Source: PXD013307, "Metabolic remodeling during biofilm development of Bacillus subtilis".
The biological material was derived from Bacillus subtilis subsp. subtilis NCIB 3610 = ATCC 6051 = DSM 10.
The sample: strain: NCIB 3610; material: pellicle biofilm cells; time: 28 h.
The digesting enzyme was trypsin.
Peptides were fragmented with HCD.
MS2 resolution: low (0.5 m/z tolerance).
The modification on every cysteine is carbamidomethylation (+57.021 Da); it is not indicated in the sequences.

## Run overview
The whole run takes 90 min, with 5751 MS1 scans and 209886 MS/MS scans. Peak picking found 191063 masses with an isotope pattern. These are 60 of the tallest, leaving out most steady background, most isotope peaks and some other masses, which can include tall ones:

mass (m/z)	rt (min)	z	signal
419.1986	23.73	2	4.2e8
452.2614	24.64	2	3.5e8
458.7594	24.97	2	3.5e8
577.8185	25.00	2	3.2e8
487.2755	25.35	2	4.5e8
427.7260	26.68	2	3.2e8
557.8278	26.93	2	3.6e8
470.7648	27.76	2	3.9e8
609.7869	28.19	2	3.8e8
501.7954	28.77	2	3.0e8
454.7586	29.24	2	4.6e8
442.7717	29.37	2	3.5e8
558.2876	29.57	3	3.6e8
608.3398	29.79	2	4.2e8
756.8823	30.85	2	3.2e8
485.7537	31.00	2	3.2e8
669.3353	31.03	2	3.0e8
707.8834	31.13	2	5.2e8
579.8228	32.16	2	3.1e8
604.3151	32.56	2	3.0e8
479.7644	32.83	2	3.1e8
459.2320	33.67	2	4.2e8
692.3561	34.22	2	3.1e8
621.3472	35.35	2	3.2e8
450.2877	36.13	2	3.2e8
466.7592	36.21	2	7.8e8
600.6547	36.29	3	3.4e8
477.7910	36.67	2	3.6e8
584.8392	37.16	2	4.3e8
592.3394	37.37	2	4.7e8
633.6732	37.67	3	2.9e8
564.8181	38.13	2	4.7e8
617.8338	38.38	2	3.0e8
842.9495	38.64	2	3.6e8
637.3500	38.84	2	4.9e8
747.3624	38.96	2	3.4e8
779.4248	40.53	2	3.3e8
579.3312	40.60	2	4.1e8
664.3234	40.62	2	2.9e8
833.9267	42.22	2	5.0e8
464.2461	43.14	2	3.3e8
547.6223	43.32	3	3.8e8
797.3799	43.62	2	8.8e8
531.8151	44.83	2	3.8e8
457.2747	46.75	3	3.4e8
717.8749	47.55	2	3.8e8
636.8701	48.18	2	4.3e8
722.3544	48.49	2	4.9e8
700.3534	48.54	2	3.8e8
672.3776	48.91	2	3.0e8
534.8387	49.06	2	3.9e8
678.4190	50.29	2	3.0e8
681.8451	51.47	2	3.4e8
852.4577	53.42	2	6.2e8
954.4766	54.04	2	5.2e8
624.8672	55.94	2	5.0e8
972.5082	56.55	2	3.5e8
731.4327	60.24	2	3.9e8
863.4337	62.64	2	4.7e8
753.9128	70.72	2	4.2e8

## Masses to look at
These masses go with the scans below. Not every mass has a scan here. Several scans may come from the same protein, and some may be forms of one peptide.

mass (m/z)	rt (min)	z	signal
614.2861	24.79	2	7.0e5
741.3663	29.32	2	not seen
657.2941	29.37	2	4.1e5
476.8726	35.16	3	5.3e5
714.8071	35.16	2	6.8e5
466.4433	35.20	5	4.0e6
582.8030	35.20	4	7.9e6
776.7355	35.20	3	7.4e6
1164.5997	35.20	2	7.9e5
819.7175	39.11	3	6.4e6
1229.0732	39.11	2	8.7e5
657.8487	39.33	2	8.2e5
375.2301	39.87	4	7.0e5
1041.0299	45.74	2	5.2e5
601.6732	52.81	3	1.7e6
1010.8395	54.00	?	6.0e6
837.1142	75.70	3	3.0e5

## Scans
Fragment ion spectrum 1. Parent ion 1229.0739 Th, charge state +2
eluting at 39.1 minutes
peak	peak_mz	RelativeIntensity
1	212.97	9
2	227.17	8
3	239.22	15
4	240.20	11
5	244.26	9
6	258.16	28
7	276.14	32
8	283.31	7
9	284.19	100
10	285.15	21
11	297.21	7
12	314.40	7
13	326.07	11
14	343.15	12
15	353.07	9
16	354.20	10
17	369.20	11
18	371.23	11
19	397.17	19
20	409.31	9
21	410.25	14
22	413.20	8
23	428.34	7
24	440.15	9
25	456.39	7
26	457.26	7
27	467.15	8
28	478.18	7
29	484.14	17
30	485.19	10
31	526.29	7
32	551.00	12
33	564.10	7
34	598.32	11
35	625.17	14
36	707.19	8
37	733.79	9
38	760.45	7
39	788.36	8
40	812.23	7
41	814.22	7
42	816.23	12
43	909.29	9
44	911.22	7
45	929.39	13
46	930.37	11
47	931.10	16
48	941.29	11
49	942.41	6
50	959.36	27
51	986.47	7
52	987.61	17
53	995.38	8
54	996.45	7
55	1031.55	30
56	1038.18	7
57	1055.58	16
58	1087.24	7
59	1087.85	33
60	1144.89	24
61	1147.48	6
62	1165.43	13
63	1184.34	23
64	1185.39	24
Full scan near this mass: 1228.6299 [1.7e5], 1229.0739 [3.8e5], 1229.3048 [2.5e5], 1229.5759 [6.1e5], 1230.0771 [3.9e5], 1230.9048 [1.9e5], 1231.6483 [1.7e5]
Leading candidate: GIILSGGPNSVYDENSFRCDEK
Assignment confidence: firm, 99%
Other candidates: nothing close
Source protein: GMP synthase [glutamine-hydrolyzing] (guaA, P29727)
Identified fragments: b3 (284.19), y19^2 (1087.85), y2 (276.14), y9 (1184.34), b4 (397.17), b5 (484.14), y17^2 (987.61), y8 (1055.58), y4 (551.00), b7 (598.32), y7 (941.29), a4 (369.20), y5 (707.19), b11 (995.38), b5-NH3 (467.15), a5 (456.39), y8-NH3 (1038.18), y7 iso1 (942.41)

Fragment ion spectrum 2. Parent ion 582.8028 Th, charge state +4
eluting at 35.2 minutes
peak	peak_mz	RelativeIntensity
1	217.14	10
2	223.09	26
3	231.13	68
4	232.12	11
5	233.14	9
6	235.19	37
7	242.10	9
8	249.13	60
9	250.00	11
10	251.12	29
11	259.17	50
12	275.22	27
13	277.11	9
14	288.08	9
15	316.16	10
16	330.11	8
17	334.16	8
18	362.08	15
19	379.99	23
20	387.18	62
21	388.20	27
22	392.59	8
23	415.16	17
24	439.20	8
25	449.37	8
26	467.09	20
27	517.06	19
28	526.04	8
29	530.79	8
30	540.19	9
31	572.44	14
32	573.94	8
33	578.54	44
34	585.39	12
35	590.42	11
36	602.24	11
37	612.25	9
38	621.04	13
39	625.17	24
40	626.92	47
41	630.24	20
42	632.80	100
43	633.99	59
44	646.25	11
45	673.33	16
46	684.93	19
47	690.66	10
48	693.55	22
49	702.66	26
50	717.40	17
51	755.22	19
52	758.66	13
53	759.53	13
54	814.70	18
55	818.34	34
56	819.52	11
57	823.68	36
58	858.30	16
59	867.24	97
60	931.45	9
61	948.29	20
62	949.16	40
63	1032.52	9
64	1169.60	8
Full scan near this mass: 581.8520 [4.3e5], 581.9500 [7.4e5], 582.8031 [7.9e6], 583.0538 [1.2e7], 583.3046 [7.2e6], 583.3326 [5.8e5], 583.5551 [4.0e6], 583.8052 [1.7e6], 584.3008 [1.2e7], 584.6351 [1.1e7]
Leading candidate: EFGVYSELHPHTLTAEEIKK
Assignment confidence: firm, 99%
Other candidates: nothing close
Source protein: GMP synthase [glutamine-hydrolyzing] (guaA, P29727)
Identified fragments: y16^3 (632.80), y15^2 (867.24), a2 (249.13), y4^2 or b2-H2O (259.17), y14^2 (823.68), y7 (818.34), y2 (275.22), y12^2 (702.66), y16^2 (948.29), y4 or y9^2 (517.06), y18^3 (684.93), y6 (717.40), b4-H2O (415.16), y10^2 (585.39), y5 (646.25), y7 iso1 (819.52), b3-H2O (316.16), y8 (931.45), b2 (277.11), y9 (1032.52), y10 (1169.60), b3 (334.16)

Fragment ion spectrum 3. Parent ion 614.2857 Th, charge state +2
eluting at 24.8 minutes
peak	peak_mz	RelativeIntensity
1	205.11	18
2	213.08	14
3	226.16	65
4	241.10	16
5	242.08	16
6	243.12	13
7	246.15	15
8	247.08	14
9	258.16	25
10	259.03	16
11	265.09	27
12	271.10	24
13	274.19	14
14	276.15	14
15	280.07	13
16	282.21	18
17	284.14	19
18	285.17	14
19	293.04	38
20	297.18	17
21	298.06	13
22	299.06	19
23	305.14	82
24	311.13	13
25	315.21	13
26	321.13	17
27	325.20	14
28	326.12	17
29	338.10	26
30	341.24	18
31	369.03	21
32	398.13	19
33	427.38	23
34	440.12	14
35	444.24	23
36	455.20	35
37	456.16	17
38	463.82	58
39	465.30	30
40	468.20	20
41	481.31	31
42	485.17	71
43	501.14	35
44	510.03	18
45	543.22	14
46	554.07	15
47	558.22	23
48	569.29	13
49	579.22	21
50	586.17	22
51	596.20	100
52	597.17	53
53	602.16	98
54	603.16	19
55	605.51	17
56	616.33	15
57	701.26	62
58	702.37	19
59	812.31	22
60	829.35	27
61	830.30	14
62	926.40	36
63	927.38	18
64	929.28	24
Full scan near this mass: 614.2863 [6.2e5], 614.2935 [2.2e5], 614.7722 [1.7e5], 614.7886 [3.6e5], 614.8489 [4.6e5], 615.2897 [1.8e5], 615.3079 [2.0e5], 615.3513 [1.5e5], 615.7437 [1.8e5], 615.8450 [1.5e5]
Leading candidate: EGDPQVTYYR
Assignment confidence: firm, 99%
Other candidates: nothing close
Source protein: 2-dehydro-3-deoxygluconokinase (kdgK, P50845)
Identified fragments: y4 (602.16), y5 (701.26), y7^2 (463.82), y7 (926.40), y3 (501.14), y6 (829.35), y2 (338.10), y6-NH3 (812.31), y4 iso1 (603.16), y5 iso1 (702.37), y7 iso1 (927.38), y6 iso1 (830.30)

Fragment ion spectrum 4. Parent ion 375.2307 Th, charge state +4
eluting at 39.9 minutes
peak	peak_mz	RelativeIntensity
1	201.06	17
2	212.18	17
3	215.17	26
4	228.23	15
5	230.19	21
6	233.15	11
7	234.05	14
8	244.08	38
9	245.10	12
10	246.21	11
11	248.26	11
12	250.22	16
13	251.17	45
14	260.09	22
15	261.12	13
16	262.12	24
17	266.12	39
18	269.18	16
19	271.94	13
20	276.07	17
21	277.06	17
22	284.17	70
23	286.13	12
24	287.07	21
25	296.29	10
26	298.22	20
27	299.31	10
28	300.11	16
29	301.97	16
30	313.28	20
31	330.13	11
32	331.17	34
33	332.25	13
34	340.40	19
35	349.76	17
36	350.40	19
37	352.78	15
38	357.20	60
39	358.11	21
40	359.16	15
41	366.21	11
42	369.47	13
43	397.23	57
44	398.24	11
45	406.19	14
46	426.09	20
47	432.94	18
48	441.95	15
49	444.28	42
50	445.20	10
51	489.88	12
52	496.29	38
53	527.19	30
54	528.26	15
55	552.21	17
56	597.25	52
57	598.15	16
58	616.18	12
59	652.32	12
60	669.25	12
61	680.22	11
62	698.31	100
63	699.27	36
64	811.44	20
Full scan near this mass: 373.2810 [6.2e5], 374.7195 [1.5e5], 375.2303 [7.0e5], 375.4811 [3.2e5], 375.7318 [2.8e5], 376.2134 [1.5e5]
Leading candidate: none found

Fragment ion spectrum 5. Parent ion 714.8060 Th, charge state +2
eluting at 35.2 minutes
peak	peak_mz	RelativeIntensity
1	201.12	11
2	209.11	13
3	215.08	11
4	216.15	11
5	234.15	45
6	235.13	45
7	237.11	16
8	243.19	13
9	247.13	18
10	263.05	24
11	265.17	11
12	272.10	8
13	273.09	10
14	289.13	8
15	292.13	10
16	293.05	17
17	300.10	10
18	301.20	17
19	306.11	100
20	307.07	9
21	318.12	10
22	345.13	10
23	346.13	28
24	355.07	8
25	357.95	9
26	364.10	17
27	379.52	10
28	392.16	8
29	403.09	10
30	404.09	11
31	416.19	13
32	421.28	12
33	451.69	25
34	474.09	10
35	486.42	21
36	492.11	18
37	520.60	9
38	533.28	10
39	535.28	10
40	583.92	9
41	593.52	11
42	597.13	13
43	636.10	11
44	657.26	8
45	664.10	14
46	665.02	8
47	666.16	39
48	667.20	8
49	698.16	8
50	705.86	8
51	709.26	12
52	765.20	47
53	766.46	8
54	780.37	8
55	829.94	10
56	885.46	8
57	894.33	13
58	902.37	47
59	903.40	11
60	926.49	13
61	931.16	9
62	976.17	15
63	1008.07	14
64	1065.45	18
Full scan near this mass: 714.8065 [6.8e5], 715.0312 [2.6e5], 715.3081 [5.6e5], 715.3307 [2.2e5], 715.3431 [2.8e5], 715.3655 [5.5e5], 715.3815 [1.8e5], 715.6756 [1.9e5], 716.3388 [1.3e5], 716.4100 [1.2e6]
Leading candidate: DFTYHVMNDMR
Assignment confidence: firm, 99%
Other candidates: nothing close
Source protein: 2-dehydro-3-deoxygluconokinase (kdgK, P50845)
Identified fragments: y2 (306.11), y7 (902.37), y6 (765.20), a2 (235.13), y5 (666.16), b3-H2O (346.13), y7^2 (451.69), b2 (263.05), y8 (1065.45), b3 (364.10), b7 (894.33), y3 (421.28), y3-NH3 (404.09), y7 iso1 (903.40), y3-H2O (403.09), y4 (535.28), y8^2 (533.28), y9^2 (583.92), y5 iso1 (667.20), y2-NH3 (289.13), y10^2 (657.26), prec-H2O^2 (705.86)

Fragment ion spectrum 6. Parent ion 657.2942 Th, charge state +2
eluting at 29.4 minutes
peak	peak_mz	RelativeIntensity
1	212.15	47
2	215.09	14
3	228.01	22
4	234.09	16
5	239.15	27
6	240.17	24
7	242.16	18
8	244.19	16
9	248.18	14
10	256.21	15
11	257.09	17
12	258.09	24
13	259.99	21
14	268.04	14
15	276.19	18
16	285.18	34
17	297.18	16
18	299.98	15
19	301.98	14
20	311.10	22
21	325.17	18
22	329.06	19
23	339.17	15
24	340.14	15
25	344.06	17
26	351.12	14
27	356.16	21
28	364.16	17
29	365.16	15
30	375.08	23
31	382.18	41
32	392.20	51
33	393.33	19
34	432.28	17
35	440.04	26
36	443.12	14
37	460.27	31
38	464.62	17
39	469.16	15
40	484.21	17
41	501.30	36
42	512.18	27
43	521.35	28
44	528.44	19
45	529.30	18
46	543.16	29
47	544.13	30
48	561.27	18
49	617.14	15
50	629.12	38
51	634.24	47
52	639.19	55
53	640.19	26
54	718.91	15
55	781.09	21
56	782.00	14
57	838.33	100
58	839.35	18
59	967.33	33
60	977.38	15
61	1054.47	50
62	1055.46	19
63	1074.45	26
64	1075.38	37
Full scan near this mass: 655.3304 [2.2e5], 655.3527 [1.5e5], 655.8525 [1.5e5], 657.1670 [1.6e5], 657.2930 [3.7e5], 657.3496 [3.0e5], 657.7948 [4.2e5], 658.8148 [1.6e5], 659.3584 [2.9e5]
Leading candidate: TGTSEGFLEGCR
Assignment confidence: firm, 99%
Other candidates: nothing close
Source protein: 2-dehydro-3-deoxygluconokinase (kdgK, P50845)
Identified fragments: y7 (838.33), y3 (392.20), y9 (1054.47), y5 (634.24), y8 (967.33), y3-NH3 (375.08), b3 (259.99), y3 iso1 (393.33), b4-H2O (329.06), y9 iso1 (1055.46), y7 iso1 (839.35), b3-H2O (242.16), y8^2 (484.21)

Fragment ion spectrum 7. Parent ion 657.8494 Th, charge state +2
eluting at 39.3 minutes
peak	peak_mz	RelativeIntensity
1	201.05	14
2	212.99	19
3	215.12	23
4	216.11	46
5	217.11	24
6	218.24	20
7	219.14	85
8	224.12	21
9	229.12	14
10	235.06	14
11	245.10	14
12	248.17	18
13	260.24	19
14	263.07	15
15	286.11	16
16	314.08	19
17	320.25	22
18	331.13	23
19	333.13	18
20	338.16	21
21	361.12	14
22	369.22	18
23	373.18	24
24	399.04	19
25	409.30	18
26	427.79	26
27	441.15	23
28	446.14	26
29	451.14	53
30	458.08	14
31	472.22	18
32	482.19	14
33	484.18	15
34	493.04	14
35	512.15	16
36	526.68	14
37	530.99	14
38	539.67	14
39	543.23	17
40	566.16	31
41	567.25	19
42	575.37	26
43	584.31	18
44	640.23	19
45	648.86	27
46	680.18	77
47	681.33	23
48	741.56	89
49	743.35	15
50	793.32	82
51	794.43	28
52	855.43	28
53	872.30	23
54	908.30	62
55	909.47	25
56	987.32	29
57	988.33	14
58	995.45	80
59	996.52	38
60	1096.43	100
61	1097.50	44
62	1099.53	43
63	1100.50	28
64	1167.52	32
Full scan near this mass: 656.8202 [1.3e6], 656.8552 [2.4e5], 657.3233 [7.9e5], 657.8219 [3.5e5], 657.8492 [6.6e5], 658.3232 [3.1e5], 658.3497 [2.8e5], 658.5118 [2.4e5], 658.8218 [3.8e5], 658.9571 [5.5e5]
Leading candidate: SQDENPTGLLLK
Assignment confidence: firm, 99%
Other candidates: nothing close
Source protein: 2-dehydro-3-deoxygluconokinase (kdgK, P50845)
Identified fragments: y7 (741.56), b2 (216.11), y10 (1099.53), y8 (855.43), y10 iso1 (1100.50), prec-H2O^2 (648.86), y3 (373.18), b3 (331.13), y2 (260.24), b3-NH3 (314.08), y5 (543.23)

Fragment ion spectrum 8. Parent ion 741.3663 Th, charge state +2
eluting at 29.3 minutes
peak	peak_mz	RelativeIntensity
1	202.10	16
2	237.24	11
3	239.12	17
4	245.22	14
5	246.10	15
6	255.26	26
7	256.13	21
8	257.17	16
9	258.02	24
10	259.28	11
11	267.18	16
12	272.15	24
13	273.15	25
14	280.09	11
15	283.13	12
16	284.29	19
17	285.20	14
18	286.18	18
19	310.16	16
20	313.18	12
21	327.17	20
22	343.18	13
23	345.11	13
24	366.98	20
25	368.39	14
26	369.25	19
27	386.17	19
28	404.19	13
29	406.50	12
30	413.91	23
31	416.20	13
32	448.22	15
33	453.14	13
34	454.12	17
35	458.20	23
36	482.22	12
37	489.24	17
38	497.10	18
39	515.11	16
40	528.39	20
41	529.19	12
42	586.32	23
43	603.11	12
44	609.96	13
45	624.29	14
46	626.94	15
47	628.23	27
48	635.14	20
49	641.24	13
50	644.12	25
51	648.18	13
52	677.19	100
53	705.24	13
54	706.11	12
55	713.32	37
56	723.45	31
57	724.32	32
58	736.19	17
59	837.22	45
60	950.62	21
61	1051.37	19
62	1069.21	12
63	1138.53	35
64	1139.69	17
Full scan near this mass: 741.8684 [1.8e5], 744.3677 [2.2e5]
Leading candidate: NSAASTLTTAEYPR
Assignment confidence: firm, 99%
Other candidates: nothing close
Source protein: 2-dehydro-3-deoxygluconokinase (kdgK, P50845)
Identified fragments: y7 (837.22), y10 (1138.53), b7-NH3 (628.23), b3 (273.15), y2 (272.15), y8 (950.62), b4-NH3 (327.17), y5 (635.14), y9 (1051.37), y6 (736.19), y10 iso1 (1139.69), b6-NH3 (515.11), b2 (202.10), a3 (245.22)

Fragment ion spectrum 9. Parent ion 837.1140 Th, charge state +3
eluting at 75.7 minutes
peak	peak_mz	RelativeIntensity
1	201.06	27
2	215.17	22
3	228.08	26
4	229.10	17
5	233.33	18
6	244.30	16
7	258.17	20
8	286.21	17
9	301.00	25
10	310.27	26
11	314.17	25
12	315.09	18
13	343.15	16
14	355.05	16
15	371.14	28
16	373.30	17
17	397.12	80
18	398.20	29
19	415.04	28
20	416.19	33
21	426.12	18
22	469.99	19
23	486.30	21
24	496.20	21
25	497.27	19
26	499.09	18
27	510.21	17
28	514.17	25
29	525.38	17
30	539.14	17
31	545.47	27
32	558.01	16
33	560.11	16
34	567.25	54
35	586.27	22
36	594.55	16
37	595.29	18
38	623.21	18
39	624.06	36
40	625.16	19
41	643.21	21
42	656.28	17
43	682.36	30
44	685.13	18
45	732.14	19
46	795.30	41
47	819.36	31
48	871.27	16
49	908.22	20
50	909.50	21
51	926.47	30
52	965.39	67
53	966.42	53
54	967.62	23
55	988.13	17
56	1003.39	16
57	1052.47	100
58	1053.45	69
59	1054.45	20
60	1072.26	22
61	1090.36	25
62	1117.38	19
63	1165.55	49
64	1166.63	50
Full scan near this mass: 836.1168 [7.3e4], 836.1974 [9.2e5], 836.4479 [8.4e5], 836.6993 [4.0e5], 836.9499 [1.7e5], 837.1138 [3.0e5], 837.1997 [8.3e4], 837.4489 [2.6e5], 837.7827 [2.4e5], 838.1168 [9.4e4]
Leading candidate: VVDTVGAGDGFAVGVISGILDGLSYK
Assignment confidence: firm, 99%
Other candidates: nothing close
Source protein: 2-dehydro-3-deoxygluconokinase (kdgK, P50845)
Identified fragments: y10 (1052.47), y3 (397.12), y10 iso1 (1053.45), y9 (965.39), y5 (567.25), y11 (1165.55), y7 (795.30), y6 (682.36), y3 iso1 (398.20), b4 (415.04), b3 (314.17), b5 (514.17), b5-H2O (496.20), b14^2 (623.21), y4 (510.21), b10 (871.27)

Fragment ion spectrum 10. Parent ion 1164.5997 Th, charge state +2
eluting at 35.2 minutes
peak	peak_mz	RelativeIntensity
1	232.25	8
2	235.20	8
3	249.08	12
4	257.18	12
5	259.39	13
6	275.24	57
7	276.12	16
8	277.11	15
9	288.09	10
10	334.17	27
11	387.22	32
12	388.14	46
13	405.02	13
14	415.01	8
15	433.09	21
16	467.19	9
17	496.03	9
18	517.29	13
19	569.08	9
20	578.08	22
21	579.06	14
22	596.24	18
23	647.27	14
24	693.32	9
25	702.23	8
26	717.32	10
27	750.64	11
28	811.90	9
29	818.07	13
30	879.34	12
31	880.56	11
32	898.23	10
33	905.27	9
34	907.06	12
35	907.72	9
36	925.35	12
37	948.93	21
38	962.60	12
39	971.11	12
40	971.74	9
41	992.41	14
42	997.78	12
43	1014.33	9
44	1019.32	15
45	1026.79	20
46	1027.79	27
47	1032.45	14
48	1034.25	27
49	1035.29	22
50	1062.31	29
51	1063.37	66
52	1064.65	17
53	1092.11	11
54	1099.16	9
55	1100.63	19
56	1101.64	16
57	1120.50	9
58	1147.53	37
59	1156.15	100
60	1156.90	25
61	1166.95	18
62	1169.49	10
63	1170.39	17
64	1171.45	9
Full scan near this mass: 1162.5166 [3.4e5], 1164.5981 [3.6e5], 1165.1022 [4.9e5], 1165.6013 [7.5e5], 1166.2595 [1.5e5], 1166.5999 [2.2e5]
The same neutral mass as scan 2, in a different charge state and at about the same time. The peaks in common include scan 2's b3, y2, y6, y9 and y10.
Leading candidate: EFGVYSELHPHTLTAEEIKK
Assignment confidence: firm, 99%
Other candidates: nothing close
Source protein: GMP synthase [glutamine-hydrolyzing] (guaA, P29727)
Identified fragments: y2 (275.24), y3 (388.14), b9 (1062.31), b3 (334.17), b5-H2O (578.08), b4 (433.09), y18^2 (1026.79), b5 (596.24), y9 (1032.45), y4 (517.29), y2-H2O (257.18), b8 (925.35), a2 (249.08), y10 (1169.49), y6 (717.32)

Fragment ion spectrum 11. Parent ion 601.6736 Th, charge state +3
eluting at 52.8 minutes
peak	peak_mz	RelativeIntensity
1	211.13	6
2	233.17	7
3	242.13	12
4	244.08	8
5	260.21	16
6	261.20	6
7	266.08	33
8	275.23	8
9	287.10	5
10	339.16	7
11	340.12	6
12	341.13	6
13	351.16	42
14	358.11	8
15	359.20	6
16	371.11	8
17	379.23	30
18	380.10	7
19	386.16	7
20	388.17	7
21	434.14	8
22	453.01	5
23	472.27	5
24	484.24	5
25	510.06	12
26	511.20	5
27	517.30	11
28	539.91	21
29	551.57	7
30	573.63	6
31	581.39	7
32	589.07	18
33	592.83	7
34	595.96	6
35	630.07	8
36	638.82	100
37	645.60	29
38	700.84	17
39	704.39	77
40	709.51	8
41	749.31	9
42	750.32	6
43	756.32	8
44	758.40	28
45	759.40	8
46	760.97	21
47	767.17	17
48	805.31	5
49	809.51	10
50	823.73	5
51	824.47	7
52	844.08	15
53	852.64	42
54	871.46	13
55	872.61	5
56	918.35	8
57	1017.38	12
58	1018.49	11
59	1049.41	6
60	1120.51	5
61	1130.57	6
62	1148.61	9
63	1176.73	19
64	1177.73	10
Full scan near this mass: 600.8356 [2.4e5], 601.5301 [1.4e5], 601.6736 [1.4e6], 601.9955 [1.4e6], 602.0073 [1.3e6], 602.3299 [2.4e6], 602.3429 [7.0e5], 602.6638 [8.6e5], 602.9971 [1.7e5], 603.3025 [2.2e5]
Leading candidate: VGNDQLGTFILQELKK
Assignment confidence: firm, 99%
Other candidates: nothing close
Source protein: 2-dehydro-3-deoxygluconokinase (kdgK, P50845)
Identified fragments: y15^2 (852.64), y11^2 (645.60), y6 (758.40), y10 (1176.73), y10^2 (589.07), y12-NH3^2 or y12-H2O^2 (700.84), y13^2 (767.17), y7 (871.46), y8^2 (510.06), y4 (517.30), y10 iso1 (1177.73), a4 (358.11), y12^2 (709.51), y2 (275.23), y6 iso1 (759.40), y3 (388.17), b4 (386.16), y7 iso1 (872.61)

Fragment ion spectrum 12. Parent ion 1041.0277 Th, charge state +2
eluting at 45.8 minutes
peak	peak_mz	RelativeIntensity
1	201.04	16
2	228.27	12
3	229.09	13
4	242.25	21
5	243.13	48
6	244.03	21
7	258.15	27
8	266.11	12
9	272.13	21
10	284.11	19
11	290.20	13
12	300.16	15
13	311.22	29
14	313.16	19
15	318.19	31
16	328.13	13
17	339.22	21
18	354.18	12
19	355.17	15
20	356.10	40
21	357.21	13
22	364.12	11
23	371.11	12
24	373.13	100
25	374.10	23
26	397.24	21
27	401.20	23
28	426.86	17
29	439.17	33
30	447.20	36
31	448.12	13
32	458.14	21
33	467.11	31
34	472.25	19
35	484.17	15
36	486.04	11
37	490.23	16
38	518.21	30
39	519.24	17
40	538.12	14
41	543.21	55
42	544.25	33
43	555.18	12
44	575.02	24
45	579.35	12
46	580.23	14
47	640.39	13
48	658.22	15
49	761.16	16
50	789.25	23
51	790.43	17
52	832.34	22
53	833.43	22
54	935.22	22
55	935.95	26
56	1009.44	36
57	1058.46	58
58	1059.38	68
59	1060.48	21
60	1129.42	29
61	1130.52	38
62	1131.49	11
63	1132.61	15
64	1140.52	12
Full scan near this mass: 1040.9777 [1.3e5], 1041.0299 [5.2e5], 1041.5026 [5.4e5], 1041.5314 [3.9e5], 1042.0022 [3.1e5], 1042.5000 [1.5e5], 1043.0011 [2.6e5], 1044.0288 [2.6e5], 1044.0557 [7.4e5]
Leading candidate: GNAIGALQVQAPGDMDGLPTR
Assignment confidence: firm, 99%
Other candidates: nothing close
Source protein: 2-dehydro-3-deoxygluconokinase (kdgK, P50845)
Identified fragments: y3 (373.13), y10 (1058.46), y5 (543.21), b3 (243.13), b4 (356.10), b6-NH3 (467.11), y11 (1129.42), y3 iso1 (374.10), y7 (789.25), y3-H2O (355.17), y6 (658.22), b6 (484.17), b7-NH3 (580.23), a4 (328.13), b4 iso1 (357.21)

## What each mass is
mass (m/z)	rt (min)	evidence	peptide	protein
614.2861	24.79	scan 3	EGDPQVTYYR	kdgK
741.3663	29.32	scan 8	NSAASTLTTAEYPR	kdgK
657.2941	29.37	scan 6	TGTSEGFLEGCR	kdgK
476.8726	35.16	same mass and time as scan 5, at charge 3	DFTYHVMNDMR	kdgK
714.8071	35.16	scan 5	DFTYHVMNDMR	kdgK
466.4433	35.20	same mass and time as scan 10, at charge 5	EFGVYSELHPHTLTAEEIKK	guaA
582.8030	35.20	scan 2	EFGVYSELHPHTLTAEEIKK	guaA
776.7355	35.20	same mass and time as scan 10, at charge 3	EFGVYSELHPHTLTAEEIKK	guaA
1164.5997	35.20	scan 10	EFGVYSELHPHTLTAEEIKK	guaA
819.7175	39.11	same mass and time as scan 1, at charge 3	GIILSGGPNSVYDENSFRCDEK	guaA
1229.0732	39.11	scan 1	GIILSGGPNSVYDENSFRCDEK	guaA
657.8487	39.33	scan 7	SQDENPTGLLLK	kdgK
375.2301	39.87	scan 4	unlabelled	-
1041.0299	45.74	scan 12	GNAIGALQVQAPGDMDGLPTR	kdgK
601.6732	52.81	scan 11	VGNDQLGTFILQELKK	kdgK
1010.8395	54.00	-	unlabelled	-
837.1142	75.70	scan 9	VVDTVGAGDGFAVGVISGILDGLSYK	kdgK

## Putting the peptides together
- Scans 1, 2 and 10: 2 peptides of GMP synthase [glutamine-hydrolyzing] (guaA, P29727). These scans cover residues 28-47 and 52-73 of its 513 residues.
- Scans 3, 5, 6, 7, 8, 9, 11 and 12: 8 peptides of 2-dehydro-3-deoxygluconokinase (kdgK, P50845). These scans cover residues 57-72, 83-94, 99-108, 110-123, 147-157, 238-249, 253-278 and 284-304 of its 324 residues.